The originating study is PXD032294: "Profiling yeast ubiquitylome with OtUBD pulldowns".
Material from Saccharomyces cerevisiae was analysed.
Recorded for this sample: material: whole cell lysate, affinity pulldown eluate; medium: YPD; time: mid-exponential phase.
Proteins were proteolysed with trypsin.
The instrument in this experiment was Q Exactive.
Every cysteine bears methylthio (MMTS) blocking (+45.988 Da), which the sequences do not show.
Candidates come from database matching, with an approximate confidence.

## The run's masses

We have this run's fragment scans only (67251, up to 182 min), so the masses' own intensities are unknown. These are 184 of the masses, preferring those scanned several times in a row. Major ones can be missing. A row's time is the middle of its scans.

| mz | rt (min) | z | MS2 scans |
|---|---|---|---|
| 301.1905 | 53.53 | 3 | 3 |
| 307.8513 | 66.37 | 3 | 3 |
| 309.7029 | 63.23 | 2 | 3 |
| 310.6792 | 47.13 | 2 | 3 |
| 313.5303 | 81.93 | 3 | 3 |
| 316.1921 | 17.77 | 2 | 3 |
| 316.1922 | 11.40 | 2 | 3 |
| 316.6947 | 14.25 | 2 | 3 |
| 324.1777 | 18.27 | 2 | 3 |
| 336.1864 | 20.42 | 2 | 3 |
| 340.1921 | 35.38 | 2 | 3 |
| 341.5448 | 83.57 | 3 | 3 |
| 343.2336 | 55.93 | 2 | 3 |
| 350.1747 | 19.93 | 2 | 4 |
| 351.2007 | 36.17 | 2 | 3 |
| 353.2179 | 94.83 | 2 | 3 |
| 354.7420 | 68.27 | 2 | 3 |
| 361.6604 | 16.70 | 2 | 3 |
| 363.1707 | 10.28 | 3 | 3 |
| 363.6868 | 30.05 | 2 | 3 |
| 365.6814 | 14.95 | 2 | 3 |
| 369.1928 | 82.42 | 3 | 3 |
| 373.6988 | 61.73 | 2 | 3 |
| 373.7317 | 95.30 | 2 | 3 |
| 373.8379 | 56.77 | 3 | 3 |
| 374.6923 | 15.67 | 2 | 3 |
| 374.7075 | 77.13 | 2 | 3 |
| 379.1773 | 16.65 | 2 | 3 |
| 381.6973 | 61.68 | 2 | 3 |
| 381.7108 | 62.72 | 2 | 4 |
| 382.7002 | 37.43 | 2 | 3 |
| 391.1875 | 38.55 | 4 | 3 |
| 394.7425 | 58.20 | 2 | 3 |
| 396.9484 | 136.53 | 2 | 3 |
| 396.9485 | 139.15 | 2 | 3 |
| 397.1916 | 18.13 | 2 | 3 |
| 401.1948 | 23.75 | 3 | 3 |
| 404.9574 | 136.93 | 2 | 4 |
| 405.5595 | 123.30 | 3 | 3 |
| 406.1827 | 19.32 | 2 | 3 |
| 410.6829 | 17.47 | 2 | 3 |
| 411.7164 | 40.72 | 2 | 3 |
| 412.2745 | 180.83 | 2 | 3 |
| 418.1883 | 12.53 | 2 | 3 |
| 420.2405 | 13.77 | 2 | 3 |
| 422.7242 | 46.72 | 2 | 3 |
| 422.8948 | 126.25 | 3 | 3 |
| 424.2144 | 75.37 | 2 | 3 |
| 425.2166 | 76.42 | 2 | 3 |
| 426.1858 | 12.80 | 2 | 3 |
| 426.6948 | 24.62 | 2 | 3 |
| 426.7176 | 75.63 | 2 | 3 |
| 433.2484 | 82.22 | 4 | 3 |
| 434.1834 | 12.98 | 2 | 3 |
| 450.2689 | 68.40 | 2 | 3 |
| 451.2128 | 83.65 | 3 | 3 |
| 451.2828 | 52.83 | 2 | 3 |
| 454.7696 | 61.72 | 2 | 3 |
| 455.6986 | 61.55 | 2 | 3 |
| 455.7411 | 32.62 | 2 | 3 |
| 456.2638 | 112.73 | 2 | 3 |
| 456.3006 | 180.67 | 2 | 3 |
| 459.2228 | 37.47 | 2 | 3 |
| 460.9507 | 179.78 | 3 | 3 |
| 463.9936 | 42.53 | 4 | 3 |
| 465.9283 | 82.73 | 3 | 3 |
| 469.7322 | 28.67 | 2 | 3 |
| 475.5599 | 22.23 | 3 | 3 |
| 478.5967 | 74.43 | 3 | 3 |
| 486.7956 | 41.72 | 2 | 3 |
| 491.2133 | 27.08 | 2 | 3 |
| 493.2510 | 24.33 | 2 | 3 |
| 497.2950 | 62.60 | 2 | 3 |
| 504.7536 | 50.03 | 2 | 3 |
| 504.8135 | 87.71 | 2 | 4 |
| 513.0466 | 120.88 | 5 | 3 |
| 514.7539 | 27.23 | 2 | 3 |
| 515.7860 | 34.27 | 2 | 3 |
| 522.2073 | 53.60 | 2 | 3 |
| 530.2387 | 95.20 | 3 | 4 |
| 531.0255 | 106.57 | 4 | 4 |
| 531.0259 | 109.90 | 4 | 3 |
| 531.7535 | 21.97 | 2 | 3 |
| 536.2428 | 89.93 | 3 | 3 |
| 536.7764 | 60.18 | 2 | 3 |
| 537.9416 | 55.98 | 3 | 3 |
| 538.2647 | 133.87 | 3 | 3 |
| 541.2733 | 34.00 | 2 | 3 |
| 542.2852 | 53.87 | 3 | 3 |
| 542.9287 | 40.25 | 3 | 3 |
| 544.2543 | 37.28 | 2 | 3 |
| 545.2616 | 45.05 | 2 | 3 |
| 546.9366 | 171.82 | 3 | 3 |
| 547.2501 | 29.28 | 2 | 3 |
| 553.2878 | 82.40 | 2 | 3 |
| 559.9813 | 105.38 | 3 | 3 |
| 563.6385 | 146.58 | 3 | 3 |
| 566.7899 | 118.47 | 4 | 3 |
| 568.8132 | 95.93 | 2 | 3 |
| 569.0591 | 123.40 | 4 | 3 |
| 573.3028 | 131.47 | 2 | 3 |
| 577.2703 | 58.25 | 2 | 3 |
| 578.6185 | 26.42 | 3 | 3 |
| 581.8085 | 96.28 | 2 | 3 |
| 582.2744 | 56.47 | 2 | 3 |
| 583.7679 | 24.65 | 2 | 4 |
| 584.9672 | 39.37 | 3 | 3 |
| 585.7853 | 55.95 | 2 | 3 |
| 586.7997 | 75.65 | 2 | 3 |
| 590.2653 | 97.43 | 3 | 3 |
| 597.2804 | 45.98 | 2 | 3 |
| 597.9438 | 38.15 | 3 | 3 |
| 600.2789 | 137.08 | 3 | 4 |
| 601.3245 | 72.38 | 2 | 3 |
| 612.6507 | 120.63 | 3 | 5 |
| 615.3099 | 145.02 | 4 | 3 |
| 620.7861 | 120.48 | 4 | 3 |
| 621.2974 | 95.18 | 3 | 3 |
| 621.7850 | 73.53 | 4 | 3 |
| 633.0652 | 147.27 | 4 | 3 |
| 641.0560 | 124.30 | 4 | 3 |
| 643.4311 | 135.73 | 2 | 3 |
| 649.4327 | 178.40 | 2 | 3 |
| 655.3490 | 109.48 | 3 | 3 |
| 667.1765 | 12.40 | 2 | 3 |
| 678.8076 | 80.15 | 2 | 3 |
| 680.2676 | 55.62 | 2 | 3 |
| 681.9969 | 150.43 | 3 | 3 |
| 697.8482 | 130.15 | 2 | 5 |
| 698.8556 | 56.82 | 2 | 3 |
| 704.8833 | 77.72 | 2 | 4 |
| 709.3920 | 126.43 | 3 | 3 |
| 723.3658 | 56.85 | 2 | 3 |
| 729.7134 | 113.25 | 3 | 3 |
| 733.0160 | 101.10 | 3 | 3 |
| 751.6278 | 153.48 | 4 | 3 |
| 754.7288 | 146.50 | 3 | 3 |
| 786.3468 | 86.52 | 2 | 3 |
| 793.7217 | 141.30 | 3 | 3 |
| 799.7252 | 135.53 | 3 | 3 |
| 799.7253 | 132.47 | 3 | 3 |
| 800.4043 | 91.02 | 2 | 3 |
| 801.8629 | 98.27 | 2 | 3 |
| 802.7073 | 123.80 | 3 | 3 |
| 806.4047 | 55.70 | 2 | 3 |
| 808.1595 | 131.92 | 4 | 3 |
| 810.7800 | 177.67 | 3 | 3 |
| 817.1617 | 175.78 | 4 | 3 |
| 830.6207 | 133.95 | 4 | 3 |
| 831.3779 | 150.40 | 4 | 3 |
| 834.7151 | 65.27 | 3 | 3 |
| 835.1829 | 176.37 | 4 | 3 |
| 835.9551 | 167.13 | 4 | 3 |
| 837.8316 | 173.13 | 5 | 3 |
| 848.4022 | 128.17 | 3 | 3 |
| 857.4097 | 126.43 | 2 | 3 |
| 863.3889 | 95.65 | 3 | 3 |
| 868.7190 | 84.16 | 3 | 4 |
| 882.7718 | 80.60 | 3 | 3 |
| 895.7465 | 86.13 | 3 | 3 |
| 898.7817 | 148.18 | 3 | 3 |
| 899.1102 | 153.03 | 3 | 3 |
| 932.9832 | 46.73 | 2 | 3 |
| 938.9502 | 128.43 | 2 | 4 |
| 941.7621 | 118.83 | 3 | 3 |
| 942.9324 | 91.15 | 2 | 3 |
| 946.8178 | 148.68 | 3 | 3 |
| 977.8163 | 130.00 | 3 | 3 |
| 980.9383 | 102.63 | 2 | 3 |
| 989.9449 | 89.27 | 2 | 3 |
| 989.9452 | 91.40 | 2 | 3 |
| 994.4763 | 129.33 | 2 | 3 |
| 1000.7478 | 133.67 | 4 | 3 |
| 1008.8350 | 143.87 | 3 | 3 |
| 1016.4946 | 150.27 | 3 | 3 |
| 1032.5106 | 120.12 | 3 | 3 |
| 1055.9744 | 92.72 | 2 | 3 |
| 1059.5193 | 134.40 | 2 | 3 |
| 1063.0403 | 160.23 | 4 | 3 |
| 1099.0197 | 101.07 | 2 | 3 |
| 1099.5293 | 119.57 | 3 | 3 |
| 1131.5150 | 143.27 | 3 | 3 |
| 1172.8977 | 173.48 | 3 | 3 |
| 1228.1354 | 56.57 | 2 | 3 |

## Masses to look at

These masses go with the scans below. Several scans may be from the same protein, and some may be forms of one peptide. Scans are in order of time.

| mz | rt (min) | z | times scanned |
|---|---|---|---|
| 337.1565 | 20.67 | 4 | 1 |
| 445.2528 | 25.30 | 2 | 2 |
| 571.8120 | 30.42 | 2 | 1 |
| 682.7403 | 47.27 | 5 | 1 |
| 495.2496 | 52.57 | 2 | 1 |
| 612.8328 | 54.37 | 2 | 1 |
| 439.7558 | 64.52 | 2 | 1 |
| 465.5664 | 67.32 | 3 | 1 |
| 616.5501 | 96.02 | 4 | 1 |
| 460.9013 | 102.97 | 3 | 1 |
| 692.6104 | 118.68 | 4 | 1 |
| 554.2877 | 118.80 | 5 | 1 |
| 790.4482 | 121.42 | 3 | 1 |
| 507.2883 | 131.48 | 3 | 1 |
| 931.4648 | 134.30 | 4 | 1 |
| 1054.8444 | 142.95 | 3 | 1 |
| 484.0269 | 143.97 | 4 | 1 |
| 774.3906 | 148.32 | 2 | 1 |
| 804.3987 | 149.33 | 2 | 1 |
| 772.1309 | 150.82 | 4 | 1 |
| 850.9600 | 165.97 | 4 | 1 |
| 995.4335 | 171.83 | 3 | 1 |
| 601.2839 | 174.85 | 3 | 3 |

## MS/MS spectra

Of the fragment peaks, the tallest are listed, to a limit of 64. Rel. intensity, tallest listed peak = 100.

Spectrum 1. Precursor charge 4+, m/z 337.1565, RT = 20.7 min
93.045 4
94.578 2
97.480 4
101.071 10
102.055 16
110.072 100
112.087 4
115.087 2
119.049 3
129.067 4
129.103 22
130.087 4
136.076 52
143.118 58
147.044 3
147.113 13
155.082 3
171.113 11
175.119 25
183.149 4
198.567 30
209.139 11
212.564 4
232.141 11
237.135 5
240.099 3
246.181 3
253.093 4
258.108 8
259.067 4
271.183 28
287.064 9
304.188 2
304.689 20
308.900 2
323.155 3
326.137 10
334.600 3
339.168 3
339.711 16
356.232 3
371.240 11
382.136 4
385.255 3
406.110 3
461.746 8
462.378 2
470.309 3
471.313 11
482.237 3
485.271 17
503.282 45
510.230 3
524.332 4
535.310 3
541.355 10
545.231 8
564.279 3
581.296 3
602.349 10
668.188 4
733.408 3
Identified fragments: y(1) at 175.119; y(4) at 541.355; y(4)++ at 271.183; y(5)++ at 339.711; y(7)++ at 461.746; b(2) at 287.064; b(3)++ at 212.564; b(5) at 668.188; b(5)++ at 334.600; y(4)-NH3 at 524.332; b(3)-H2O at 406.110; a(2) at 259.067; HED internal at 382.136; immonium E at 102.055; immonium H at 110.072; immonium R-NH3 at 112.087
Proposed sequence: HCHEDHPIRR
ID confidence: very strong, 99%
Next best: none found
Protein: Glycerol-3-phosphate dehydrogenase [NAD(+)] 2, mitochondrial (GPD2, P41911)

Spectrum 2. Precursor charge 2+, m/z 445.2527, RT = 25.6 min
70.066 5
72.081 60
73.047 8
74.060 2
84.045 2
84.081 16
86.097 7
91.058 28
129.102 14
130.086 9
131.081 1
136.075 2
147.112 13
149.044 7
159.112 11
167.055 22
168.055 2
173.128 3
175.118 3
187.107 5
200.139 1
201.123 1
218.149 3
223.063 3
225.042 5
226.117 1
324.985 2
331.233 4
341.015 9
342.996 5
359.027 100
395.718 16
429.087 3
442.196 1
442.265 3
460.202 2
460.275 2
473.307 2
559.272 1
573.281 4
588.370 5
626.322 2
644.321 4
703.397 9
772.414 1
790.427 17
Identified fragments: y(1) at 147.112; y(2) at 218.149; y(3) at 331.233; y(4) at 460.275; y(5) at 588.370; y(6) at 703.397; y(7) at 790.427; y(7)++ at 395.718; b(2) at 187.107; b(5) at 559.272; y(1)-H2O at 129.102; y(1)-NH3 at 130.086; y(2)-H2O at 200.139; y(2)-NH3 at 201.123; y(4)-H2O at 442.265; y(7)-H2O at 772.414; a(2) at 159.112; SDKE internal at 460.202; immonium V at 72.081; immonium E-H2O at 84.045; immonium K-NH3 at 84.081; immonium L/I at 86.097
Proposed sequence: VSDKELAK
ID confidence: very strong, 99%
Next best: none found
Protein: RNA cytidine acetyltransferase (KRE33, P53914)

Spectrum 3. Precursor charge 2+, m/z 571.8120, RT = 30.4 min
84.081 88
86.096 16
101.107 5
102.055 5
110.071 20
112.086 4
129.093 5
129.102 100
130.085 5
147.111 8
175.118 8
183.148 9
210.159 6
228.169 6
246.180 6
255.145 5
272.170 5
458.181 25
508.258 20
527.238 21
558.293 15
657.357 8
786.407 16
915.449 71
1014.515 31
Identified fragments: y(1) at 175.118; y(2) at 272.170; y(5) at 558.293; y(6) at 657.357; y(7) at 786.407; y(8) at 915.449; y(9) at 1014.515; b(2) at 228.169; y(2)-NH3 at 255.145; b(2)-H2O at 210.159; a(1) at 101.107; immonium K-NH3 at 84.081; immonium E at 102.055; immonium R-NH3 at 112.086
Proposed sequence: KVEEVSQAPR
ID confidence: very strong, 99%
Next best: none found
Protein: Eukaryotic initiation factor 4F subunit p130 (TIF4632, P39936)

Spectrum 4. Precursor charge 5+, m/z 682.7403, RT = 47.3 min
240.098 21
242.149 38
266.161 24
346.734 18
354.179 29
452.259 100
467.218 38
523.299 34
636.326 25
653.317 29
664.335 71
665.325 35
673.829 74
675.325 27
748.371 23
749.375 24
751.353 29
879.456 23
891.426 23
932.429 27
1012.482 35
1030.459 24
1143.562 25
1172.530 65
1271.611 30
Identified fragments: y(4) at 452.259; y(5) at 523.299; y(17)++ at 1012.482; y(17)+++ at 675.325; b(2) at 242.149; b(10) at 1172.530; b(11) at 1271.611; y(2)-H2O at 266.161; y(7)-NH3 at 748.371; y(15)-NH3++ at 891.426; PQQ internal at 354.179; y(7)-NH3 isotope at 749.375
Proposed sequence: LQEQEKESAEVLPQQQQQHQQQNQAPAHK at M+2
ID confidence: weak, 60%
Next best: none found
Protein: Class E vacuolar protein-sorting machinery protein HSE1 (HSE1, P38753), if the peptide is right

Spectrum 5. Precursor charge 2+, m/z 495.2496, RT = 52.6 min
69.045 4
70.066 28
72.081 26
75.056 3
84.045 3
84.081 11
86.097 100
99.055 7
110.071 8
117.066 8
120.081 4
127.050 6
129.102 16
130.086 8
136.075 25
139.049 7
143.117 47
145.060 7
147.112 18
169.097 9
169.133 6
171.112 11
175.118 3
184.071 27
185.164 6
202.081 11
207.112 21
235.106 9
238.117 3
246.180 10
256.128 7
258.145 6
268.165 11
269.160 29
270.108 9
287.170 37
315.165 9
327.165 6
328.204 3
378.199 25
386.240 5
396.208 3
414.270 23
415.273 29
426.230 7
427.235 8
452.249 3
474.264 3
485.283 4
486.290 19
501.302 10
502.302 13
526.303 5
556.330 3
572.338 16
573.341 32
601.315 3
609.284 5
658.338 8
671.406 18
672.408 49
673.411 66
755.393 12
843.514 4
Identified fragments: y(1) at 147.112; y(4) at 486.290; y(5) at 601.315; y(6) at 658.338; y(7) at 755.393; y(7)++ at 378.199; b(2) at 235.106; y(1)-H2O at 129.102; y(1)-NH3 at 130.086; y(2)-H2O at 258.145; a(2) at 207.112; PGD internal at 270.108; PGDPIE internal at 609.284; immonium P at 70.066; immonium E-H2O at 84.045; immonium K-NH3 at 84.081; immonium L/I at 86.097; immonium Y at 136.075
Proposed sequence: YAPGDPIEK
ID confidence: very strong, 99%
Next best: none found
Protein: RNA cytidine acetyltransferase (KRE33, P53914)

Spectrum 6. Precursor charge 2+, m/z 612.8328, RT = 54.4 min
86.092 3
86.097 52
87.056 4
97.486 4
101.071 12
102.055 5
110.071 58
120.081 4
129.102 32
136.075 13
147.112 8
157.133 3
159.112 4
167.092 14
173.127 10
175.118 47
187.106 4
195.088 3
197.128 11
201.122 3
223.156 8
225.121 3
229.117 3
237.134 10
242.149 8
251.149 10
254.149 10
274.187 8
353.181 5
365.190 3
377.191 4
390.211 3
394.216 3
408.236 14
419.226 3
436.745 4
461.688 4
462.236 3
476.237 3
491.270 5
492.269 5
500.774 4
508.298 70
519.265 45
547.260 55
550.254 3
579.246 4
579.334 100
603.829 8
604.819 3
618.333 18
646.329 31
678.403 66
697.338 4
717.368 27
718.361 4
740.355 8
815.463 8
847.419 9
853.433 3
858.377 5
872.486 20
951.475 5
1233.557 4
Identified fragments: y(1) at 175.118; y(2) at 274.187; y(4) at 508.298; y(5) at 579.334; y(6) at 678.403; y(7) at 815.463; y(7)++ at 408.236; y(8) at 872.486; y(8)++ at 436.745; y(9)++ at 500.774; b(2) at 225.121; b(3) at 353.181; b(5) at 547.260; b(6) at 646.329; b(7) at 717.368; b(9) at 951.475; b(9)++ at 476.237; y(3)-NH3 at 394.216; y(4)-NH3 at 491.270; a(2) at 197.128; a(5) at 519.265; a(6) at 618.333; p-H2O++ at 603.829; GH-CO internal at 167.092; GH internal at 195.088; HV internal at 237.134; LQ internal at 242.149; GHVA internal at 365.190; immonium L/I at 86.097; immonium Q at 101.071; immonium H at 110.071
Proposed sequence: [Gln->pyro-Glu]-QLQGHVAPHVR
ID confidence: very strong, 99%
Next best: none found
Protein: Glycerol-3-phosphate dehydrogenase [NAD(+)] 2, mitochondrial (GPD2, P41911)

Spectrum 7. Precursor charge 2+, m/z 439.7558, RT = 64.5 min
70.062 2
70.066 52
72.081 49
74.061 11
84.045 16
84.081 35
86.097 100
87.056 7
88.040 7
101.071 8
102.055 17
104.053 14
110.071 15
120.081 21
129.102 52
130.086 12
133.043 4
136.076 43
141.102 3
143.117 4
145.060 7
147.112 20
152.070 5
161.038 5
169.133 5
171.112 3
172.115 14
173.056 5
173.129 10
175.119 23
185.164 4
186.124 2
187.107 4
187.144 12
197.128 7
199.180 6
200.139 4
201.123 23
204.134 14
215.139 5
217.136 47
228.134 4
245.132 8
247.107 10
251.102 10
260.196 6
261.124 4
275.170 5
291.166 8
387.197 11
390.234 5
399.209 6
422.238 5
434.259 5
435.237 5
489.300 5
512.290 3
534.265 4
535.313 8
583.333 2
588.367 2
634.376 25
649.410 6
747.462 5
Identified fragments: y(1) at 147.112; y(2) at 260.196; y(4) at 434.259; y(5) at 535.313; y(6) at 634.376; y(7) at 747.462; b(2) at 245.132; y(1)-H2O at 129.102; y(1)-NH3 at 130.086; a(2) at 217.136; immonium V at 72.081; immonium T at 74.061; immonium K-NH3 at 84.081; immonium L/I at 86.097; immonium M at 104.053
Proposed sequence: MIVTSSLK
ID confidence: very strong, 99%
Next best: none found
Protein: Triacylglycerol lipase 4 (TGL4, P36165)

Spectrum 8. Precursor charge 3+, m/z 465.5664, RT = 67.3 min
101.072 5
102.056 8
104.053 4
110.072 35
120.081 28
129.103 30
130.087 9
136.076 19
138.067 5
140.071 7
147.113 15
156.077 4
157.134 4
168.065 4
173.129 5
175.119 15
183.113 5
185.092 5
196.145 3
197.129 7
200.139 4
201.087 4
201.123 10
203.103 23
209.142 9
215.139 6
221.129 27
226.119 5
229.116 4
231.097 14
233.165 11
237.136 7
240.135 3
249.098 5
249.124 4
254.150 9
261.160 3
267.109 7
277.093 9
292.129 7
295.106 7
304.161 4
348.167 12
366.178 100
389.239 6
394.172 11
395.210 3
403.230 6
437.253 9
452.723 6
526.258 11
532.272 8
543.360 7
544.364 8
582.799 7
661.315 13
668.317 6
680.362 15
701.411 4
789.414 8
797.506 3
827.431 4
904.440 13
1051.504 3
Identified fragments: y(1) at 175.119; y(2) at 304.161; y(3) at 403.230; y(4) at 532.272; y(5) at 661.315; y(6) at 789.414; y(6)++ at 395.210; y(7) at 904.440; y(7)++ at 452.723; y(8) at 1051.504; y(8)++ at 526.258; y(9)++ at 582.799; b(2) at 231.097; a(2) at 203.103; immonium E at 102.056; immonium F at 120.081
Proposed sequence: TELFDKEEVER
ID confidence: very strong, 99%
Next best: none found
Protein: Eukaryotic initiation factor 4F subunit p130 (TIF4632, P39936)

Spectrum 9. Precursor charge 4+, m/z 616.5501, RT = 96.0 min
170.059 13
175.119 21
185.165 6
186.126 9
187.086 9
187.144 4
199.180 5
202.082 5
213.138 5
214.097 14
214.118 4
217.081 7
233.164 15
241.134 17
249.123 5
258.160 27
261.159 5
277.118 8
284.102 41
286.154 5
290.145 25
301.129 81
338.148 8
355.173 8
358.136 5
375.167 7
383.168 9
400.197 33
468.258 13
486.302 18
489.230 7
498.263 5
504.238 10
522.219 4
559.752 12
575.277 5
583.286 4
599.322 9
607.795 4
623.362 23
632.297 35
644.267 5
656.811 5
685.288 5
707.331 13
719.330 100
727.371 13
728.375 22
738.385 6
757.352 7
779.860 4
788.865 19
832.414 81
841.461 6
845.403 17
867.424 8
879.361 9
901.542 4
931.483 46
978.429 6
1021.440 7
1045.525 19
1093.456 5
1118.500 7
Identified fragments: y(1) at 175.119; y(4) at 486.302; y(5) at 623.362; y(6) at 738.385; y(7) at 867.424; y(8)++ at 498.263; y(11)++ at 656.811; y(12)++ at 707.331; y(13)++ at 788.865; y(14)++ at 845.403; b(2) at 286.154; y(3)-H2O++ at 186.126; y(13)-H2O++ at 779.860; b(3)-H2O at 355.173; b(6)-NH3 at 644.267; b(7)-NH3 at 757.352; a(2) at 258.160
Proposed sequence: WVSSSNILYTDSDKEDHPTLR
ID confidence: very strong, 99%
Next best: none found
Protein: Triacylglycerol lipase 4 (TGL4, P36165)

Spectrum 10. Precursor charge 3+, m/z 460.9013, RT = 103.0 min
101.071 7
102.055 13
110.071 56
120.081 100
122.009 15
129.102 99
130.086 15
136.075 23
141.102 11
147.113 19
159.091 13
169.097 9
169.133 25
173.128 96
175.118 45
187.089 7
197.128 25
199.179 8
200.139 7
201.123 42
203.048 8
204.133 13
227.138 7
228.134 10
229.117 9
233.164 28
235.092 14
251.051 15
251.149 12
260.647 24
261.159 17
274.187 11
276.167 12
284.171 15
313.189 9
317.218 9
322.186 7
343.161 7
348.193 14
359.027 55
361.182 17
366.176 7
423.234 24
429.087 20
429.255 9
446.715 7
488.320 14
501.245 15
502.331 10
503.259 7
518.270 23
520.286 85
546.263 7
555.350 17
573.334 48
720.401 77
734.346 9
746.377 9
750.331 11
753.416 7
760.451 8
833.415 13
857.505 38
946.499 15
Identified fragments: y(1) at 175.118; y(2) at 276.167; y(3) at 423.234; y(4) at 520.286; y(4)++ at 260.647; b(4) at 518.270; b(6) at 746.377; y(4)-NH3 at 503.259; b(2)-H2O++ at 120.081; b(4)-NH3 at 501.245; immonium Q at 101.071
Proposed sequence: KQNFLDDPFTR
ID confidence: very strong, 99%
Next best: none found
Protein: Choline-phosphate cytidylyltransferase (PCT1, P13259)

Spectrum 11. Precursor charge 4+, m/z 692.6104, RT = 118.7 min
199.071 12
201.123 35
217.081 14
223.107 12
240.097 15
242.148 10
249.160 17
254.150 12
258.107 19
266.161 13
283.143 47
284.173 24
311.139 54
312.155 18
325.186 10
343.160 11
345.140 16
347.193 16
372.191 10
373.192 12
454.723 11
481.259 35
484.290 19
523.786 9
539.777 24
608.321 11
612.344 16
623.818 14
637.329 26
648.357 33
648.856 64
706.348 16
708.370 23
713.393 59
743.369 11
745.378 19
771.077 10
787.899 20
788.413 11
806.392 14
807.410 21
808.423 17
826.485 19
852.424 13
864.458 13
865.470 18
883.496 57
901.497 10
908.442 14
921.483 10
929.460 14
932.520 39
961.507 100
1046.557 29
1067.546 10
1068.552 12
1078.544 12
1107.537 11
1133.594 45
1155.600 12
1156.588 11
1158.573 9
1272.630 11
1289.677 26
Identified fragments: y(2) at 284.173; y(4) at 484.290; y(5) at 612.344; y(6) at 713.393; y(7) at 826.485; y(8) at 883.496; y(9) at 1046.557; y(9)++ at 523.786; y(10) at 1133.594; y(12) at 1289.677; y(20)++ at 1155.600; b(2) at 201.123; b(19)++ at 1078.544; y(2)-H2O at 266.161; y(11)-NH3++ at 608.321; b(3)-H2O at 312.155; b(15)-H2O++ at 852.424; SEQ internal at 345.140; PPHYLH internal at 745.378
Proposed sequence: LSEQPPHYLHYLGVSYGLTQSLHK
ID confidence: strong, 90%
Next best: none found
Protein: RNA cytidine acetyltransferase (KRE33, P53914)

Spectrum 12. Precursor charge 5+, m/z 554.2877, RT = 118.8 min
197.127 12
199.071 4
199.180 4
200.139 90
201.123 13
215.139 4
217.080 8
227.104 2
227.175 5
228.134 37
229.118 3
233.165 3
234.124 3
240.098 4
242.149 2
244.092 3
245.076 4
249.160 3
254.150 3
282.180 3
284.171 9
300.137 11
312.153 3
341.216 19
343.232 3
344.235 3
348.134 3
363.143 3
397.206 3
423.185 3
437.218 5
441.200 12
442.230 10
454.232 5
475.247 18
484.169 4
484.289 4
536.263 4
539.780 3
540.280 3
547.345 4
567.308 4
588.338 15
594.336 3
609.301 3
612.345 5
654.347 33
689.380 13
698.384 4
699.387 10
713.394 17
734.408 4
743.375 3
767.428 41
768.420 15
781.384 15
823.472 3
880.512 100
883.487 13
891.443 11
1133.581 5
Same neutral mass as scan 11, at another charge and at about the same time. Recurring here: that scan's b(2), y(2), y(4), y(5), y(6), y(8) and y(10).
Identified fragments: y(2) at 284.171; y(4) at 484.289; y(5) at 612.345; y(6) at 713.394; y(8) at 883.487; y(10) at 1133.581; y(10)++ at 567.308; b(2) at 201.123; y(5)-H2O at 594.336; b(3)-H2O at 312.153; b(4)-NH3 at 441.200
Proposed sequence: LSEQPPHYLHYLGVSYGLTQSLHK
ID confidence: strong, 90%
Next best: none found
Protein: RNA cytidine acetyltransferase (KRE33, P53914)

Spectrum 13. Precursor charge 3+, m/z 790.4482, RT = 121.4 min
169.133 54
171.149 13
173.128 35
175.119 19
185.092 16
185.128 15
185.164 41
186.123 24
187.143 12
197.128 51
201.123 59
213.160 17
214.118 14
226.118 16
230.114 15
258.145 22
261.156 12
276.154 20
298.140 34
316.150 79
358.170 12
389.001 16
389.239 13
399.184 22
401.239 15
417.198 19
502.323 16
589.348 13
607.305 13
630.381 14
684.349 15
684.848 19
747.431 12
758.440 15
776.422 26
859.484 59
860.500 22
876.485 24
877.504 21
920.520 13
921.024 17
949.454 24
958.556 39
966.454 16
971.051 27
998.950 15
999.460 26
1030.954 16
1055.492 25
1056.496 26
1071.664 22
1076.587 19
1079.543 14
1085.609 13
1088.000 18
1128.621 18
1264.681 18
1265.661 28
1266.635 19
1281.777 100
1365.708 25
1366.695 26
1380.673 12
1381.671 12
Identified fragments: y(2) at 276.154; y(3) at 389.239; y(4) at 502.323; y(5) at 630.381; y(6) at 758.440; y(7) at 859.484; y(8) at 958.556; y(11) at 1281.777; y(16)++ at 920.520; y(17)++ at 971.051; y(20)++ at 1128.621; b(2) at 201.123; b(3) at 316.150; y(2)-H2O at 258.145; y(19)-NH3++ at 1076.587; b(3)-H2O at 298.140; a(2) at 173.128; TQQ internal at 358.170; SDLT internal at 417.198; y(16)++ isotope at 921.024
Proposed sequence: ISDLTSTQNKPLLVTQQLIEK
ID confidence: very strong, 99%
Next best: none found
Protein: Triacylglycerol lipase 4 (TGL4, P36165)

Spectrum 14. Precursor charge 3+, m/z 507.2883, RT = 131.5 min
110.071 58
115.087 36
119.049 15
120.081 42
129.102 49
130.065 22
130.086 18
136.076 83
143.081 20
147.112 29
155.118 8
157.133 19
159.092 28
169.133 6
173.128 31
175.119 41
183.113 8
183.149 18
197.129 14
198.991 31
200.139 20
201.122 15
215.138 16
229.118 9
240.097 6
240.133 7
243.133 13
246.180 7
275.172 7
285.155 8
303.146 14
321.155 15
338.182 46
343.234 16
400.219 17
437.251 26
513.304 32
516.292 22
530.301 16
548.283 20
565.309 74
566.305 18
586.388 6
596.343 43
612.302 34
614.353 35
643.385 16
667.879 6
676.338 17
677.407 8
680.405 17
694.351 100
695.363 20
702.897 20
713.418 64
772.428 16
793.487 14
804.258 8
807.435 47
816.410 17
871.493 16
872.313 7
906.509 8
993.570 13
Identified fragments: y(1) at 175.119; y(2) at 338.182; y(3) at 437.251; y(4) at 565.309; y(5) at 694.351; y(6) at 807.435; y(7) at 906.509; b(4) at 400.219; b(5) at 513.304; b(6) at 614.353; b(7) at 713.418; y(2)-NH3 at 321.155; y(4)-NH3 at 548.283; y(5)-H2O at 676.338; b(6)-H2O at 596.343; TV-CO internal at 173.128; TV-H2O internal at 183.113; IT-H2O internal at 197.129; TV internal at 201.122; IT internal at 215.138; LE internal at 243.133; immonium Y at 136.076
Proposed sequence: KGDVITVLEQVYR
ID confidence: very strong, 99%
Next best: none found
Protein: Class E vacuolar protein-sorting machinery protein HSE1 (HSE1, P38753)

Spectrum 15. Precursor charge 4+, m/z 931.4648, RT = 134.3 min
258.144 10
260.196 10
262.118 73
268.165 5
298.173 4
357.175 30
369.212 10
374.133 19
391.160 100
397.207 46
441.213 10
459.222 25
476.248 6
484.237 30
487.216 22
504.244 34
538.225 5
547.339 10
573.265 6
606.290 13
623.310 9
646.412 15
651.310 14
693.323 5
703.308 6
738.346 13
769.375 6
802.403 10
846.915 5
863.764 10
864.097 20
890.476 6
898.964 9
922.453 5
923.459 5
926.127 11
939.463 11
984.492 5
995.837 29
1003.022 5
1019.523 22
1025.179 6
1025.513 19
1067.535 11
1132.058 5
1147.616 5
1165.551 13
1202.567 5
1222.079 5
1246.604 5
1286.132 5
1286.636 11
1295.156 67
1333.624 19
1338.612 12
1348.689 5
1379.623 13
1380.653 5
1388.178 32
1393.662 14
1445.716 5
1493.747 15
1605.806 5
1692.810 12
Identified fragments: y(2) at 260.196; y(5) at 547.339; y(6) at 646.412; y(8) at 890.476; y(9) at 1019.523; y(10) at 1147.616; y(12) at 1348.689; y(14) at 1605.806; y(15) at 1692.810; y(15)++ at 846.915; y(18)++ at 1003.022; y(19)++ at 1067.535; y(20)++ at 1132.058; y(22)++ at 1246.604; y(23)++ at 1295.156; y(23)+++ at 863.764; y(25)++ at 1388.178; y(27)+++ at 995.837; b(2) at 262.118; b(3) at 391.160; b(4) at 504.244; b(5) at 651.310; b(6) at 738.346; y(23)-H2O++ at 1286.132; y(23)-NH3++ at 1286.636; b(3)-NH3 at 374.133; b(4)-NH3 at 487.216; a(4) at 476.248; KE internal at 258.144; PIG internal at 268.165; SPI internal at 298.173; NEL internal at 357.175; PIGE internal at 397.207; y(23)+++ isotope at 864.097
Proposed sequence: FNELFSPIGEPTQEEALKSEQSNKEEDVSSLIK
ID confidence: very strong, 99%
Next best: none found
Protein: Vacuolar protein sorting-associated protein 9 (VPS9, P54787)

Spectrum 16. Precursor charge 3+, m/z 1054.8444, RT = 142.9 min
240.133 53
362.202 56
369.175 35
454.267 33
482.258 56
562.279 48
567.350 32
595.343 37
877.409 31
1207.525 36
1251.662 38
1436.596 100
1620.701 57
Identified fragments: y(3) at 362.202; y(5) at 562.279; y(7) at 877.409; y(10) at 1207.525; y(12) at 1436.596; y(14) at 1620.701; b(2) at 240.133; b(3) at 369.175; b(4) at 482.258; b(5) at 595.343; b(11) at 1251.662; a(4) at 454.267; a(5) at 567.350
Proposed sequence: [Gln->pyro-Glu]-QKELINSLNLDKYAINDNSEEWAESQK
ID confidence: strong, 90%
Next best: none found
Protein: RNA cytidine acetyltransferase (KRE33, P53914)

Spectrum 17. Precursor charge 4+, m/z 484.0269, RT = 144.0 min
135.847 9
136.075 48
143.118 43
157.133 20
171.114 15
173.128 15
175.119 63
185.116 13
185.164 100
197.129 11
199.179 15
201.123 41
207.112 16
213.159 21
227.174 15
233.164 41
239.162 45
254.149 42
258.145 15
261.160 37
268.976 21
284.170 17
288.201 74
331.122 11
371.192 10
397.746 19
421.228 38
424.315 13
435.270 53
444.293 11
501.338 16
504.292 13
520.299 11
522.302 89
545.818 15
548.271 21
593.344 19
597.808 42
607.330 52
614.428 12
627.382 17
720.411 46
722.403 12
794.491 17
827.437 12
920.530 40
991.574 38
Identified fragments: y(2) at 284.170; y(3) at 421.228; y(4) at 520.299; y(5) at 607.330; y(6) at 720.411; y(8) at 920.530; y(10)++ at 545.818; b(2) at 213.159; a(2) at 185.164; ISG internal at 258.145
Proposed sequence: VISGSSAGAIVASILSVHHK
ID confidence: strong, 90%
Next best: none found
Protein: Triacylglycerol lipase 4 (TGL4, P36165)

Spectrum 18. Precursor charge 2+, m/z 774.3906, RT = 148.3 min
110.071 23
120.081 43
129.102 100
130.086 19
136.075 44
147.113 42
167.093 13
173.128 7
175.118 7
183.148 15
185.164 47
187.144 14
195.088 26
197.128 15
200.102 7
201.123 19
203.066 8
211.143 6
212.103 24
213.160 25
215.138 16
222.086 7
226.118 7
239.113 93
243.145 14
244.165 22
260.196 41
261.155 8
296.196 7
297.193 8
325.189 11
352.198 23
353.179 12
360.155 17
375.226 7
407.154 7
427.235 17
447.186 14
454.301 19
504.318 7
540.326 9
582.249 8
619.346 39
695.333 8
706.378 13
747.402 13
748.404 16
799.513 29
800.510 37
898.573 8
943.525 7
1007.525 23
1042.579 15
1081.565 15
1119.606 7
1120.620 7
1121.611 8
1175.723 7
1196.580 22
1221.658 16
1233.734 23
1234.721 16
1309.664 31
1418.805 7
Identified fragments: y(1) at 147.113; y(2) at 260.196; y(3) at 375.226; y(5) at 619.346; y(6) at 706.378; y(9) at 1081.565; y(10) at 1196.580; y(11) at 1309.664; b(2) at 239.113; b(3) at 352.198; b(5) at 582.249; b(6) at 695.333; y(1)-H2O at 129.102; y(1)-NH3 at 130.086; PFD internal at 360.155; SPFD internal at 447.186; immonium H at 110.071; immonium F at 120.081
Proposed sequence: THLDDIFSPFDLK
ID confidence: very strong, 99%
Next best: none found
Protein: RNA cytidine acetyltransferase (KRE33, P53914)
Apparently also in the isolation window: KNEYLVPVVMILK, 2+, precursor 773.46. Ions: b(2) at 243.145; y(4) at 504.318; b(6) at 747.402; y(7) at 799.513; y(8) at 898.573; b(8) at 943.525

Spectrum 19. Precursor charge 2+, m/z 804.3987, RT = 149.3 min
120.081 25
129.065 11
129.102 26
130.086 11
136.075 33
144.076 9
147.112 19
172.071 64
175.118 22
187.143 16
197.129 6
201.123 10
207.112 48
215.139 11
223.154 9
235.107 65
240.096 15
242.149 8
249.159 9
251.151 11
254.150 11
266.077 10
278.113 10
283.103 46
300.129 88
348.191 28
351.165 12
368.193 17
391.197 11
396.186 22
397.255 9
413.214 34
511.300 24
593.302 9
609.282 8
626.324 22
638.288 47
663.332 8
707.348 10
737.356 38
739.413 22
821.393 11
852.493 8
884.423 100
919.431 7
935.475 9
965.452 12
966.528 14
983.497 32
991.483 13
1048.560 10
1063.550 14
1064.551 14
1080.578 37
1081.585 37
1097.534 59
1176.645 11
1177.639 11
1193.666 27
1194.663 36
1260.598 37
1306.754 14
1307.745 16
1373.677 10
Identified fragments: y(1) at 175.118; y(5) at 638.288; y(6) at 737.356; y(7) at 884.423; y(8) at 983.497; y(9) at 1097.534; y(10) at 1260.598; y(11) at 1373.677; b(2) at 235.107; b(3) at 348.191; a(2) at 207.112; LYN internal at 391.197; immonium F at 120.081; immonium Y at 136.075
Proposed sequence: SFLYNVFVGNYER
ID confidence: very strong, 99%
Next best: none found
Protein: Triacylglycerol lipase 4 (TGL4, P36165)

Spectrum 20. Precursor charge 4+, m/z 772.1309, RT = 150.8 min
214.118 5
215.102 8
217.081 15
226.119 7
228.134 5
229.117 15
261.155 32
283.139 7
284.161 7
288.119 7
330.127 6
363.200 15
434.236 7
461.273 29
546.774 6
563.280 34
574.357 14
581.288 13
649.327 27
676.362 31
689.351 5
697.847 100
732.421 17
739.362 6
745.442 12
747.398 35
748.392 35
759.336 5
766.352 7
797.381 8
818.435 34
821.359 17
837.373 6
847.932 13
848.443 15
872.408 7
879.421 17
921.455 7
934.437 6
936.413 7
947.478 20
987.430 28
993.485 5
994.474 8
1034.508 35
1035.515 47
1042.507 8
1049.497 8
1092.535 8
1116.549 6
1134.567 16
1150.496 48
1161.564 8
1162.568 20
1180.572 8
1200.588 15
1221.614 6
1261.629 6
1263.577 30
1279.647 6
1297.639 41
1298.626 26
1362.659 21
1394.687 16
Identified fragments: y(2) at 261.155; y(4) at 461.273; y(5) at 574.357; y(9) at 1042.507; y(11) at 1200.588; y(12) at 1297.639; y(12)++ at 649.327; y(13) at 1394.687; y(13)++ at 697.847; b(2) at 215.102; b(3) at 330.127; b(6) at 759.336; b(7) at 872.408; b(8) at 987.430; b(9) at 1150.496; b(10) at 1263.577; b(11) at 1362.659; y(10)-H2O++ at 563.280; y(12)-H2O at 1279.647; y(14)-H2O++ at 739.362; y(15)-NH3++ at 797.381; DT internal at 217.081; IN internal at 228.134; LD internal at 229.117
Proposed sequence: DVDWDKLDYLVIDTPPGTSDEHISINK
ID confidence: very strong, 99%
Next best: none found
Protein: Cytosolic Fe-S cluster assembly factor NBP35 (NBP35, P52920)

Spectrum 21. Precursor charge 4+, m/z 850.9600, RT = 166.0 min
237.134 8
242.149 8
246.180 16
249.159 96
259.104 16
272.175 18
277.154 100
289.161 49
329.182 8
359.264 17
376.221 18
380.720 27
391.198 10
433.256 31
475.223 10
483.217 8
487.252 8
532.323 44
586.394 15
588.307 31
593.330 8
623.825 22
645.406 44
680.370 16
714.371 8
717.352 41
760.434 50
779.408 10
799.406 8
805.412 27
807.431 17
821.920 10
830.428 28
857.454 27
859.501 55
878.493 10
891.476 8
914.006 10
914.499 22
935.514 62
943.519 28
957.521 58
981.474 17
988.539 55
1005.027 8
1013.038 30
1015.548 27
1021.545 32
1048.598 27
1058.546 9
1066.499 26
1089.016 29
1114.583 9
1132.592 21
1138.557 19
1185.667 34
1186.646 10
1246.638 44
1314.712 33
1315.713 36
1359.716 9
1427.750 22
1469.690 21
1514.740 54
Identified fragments: y(2) at 246.180; y(3) at 359.264; y(5) at 586.394; y(7) at 878.493; y(8) at 935.514; y(9) at 1048.598; y(10) at 1185.667; y(10)++ at 593.330; y(11) at 1314.712; y(15)++ at 857.454; y(16)++ at 914.006; y(17)++ at 957.521; y(18)++ at 1021.545; b(4) at 433.256; b(5) at 532.323; b(6) at 645.406; b(7) at 760.434; b(7)++ at 380.720; b(8) at 859.501; b(9) at 988.539; b(11) at 1132.592; b(12) at 1246.638; b(12)++ at 623.825; b(13) at 1359.716; b(13)++ at 680.370; y(18)-NH3++ at 1013.038; b(11)-H2O at 1114.583; b(15)-NH3++ at 779.408; VH internal at 237.134; LQ internal at 242.149; SGN internal at 259.104; LQS internal at 329.182; y(11) isotope at 1315.713
Proposed sequence: PVVHVIDVESGNLQSLTNAIEHLGYEVQLVK
ID confidence: very strong, 99%
Next best: none found
Protein: Imidazole glycerol phosphate synthase hisHF (HIS7, P33734)

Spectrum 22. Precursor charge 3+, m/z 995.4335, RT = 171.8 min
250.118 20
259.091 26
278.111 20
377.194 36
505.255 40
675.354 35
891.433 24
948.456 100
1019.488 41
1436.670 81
Identified fragments: y(3) at 377.194; y(4) at 505.255; y(6) at 675.354; y(8) at 891.433; y(9) at 948.456; y(10) at 1019.488; b(2) at 278.111; a(2) at 250.118; EE internal at 259.091
Proposed sequence: NYNAAEALDQMEEDLEEAGSEAVQAMR
ID confidence: strong, 90%
Next best: none found
Protein: RNA cytidine acetyltransferase (KRE33, P53914)

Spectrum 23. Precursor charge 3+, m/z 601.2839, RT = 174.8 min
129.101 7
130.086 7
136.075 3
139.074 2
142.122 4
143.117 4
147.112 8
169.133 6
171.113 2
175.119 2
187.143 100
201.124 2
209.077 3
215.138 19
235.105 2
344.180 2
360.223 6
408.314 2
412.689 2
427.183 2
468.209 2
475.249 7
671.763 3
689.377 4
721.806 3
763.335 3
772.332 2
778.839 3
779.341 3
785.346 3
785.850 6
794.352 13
Identified fragments: -
Proposed sequence: no peptide assigned

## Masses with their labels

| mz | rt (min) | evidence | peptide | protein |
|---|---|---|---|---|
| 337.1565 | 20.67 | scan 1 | HCHEDHPIRR | GPD2 |
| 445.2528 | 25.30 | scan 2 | VSDKELAK | KRE33 |
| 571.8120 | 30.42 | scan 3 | KVEEVSQAPR | TIF4632 |
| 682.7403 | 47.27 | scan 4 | LQEQEKESAEVLPQQQQQHQQQNQAPAHK at M+2 (uncertain) | HSE1, if the peptide is right |
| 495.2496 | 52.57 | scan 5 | YAPGDPIEK | KRE33 |
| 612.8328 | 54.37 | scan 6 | [Gln->pyro-Glu]-QLQGHVAPHVR | GPD2 |
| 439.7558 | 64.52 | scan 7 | MIVTSSLK | TGL4 |
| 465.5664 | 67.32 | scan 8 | TELFDKEEVER | TIF4632 |
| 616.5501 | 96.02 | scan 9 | WVSSSNILYTDSDKEDHPTLR | TGL4 |
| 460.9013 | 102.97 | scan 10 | KQNFLDDPFTR | PCT1 |
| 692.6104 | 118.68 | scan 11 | LSEQPPHYLHYLGVSYGLTQSLHK | KRE33 |
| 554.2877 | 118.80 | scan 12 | LSEQPPHYLHYLGVSYGLTQSLHK | KRE33 |
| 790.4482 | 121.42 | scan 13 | ISDLTSTQNKPLLVTQQLIEK | TGL4 |
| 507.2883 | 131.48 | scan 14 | KGDVITVLEQVYR | HSE1 |
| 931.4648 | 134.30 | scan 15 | FNELFSPIGEPTQEEALKSEQSNKEEDVSSLIK | VPS9 |
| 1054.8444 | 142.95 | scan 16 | [Gln->pyro-Glu]-QKELINSLNLDKYAINDNSEEWAESQK | KRE33 |
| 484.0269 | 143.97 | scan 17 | VISGSSAGAIVASILSVHHK | TGL4 |
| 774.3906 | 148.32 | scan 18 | THLDDIFSPFDLK | KRE33 |
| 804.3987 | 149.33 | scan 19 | SFLYNVFVGNYER | TGL4 |
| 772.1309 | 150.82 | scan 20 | DVDWDKLDYLVIDTPPGTSDEHISINK | NBP35 |
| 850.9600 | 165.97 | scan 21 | PVVHVIDVESGNLQSLTNAIEHLGYEVQLVK | HIS7 |
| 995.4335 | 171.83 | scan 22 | NYNAAEALDQMEEDLEEAGSEAVQAMR | KRE33 |
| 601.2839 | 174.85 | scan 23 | unknown | - |

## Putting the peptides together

- Scans 1 and 6: 2 peptides of Glycerol-3-phosphate dehydrogenase [NAD(+)] 2, mitochondrial (GPD2, P41911). These scans cover residues 60-69 and 185-195 of its 440 residues.
- Scans 2, 5, 11, 12, 16, 18 and 22: 6 peptides of RNA cytidine acetyltransferase (KRE33, P53914). These scans cover residues 476-484, 682-689, 712-735, 828-840, 954-980 and 983-1009 of its 1056 residues.
- Scans 3 and 8: 2 peptides of Eukaryotic initiation factor 4F subunit p130 (TIF4632, P39936). These scans cover residues 558-568 and 890-899 of its 914 residues.
- Scans 7, 9, 13, 17 and 19: 5 peptides of Triacylglycerol lipase 4 (TGL4, P36165). These scans cover residues 5-25, 129-141, 310-329, 633-640 and 834-854 of its 910 residues.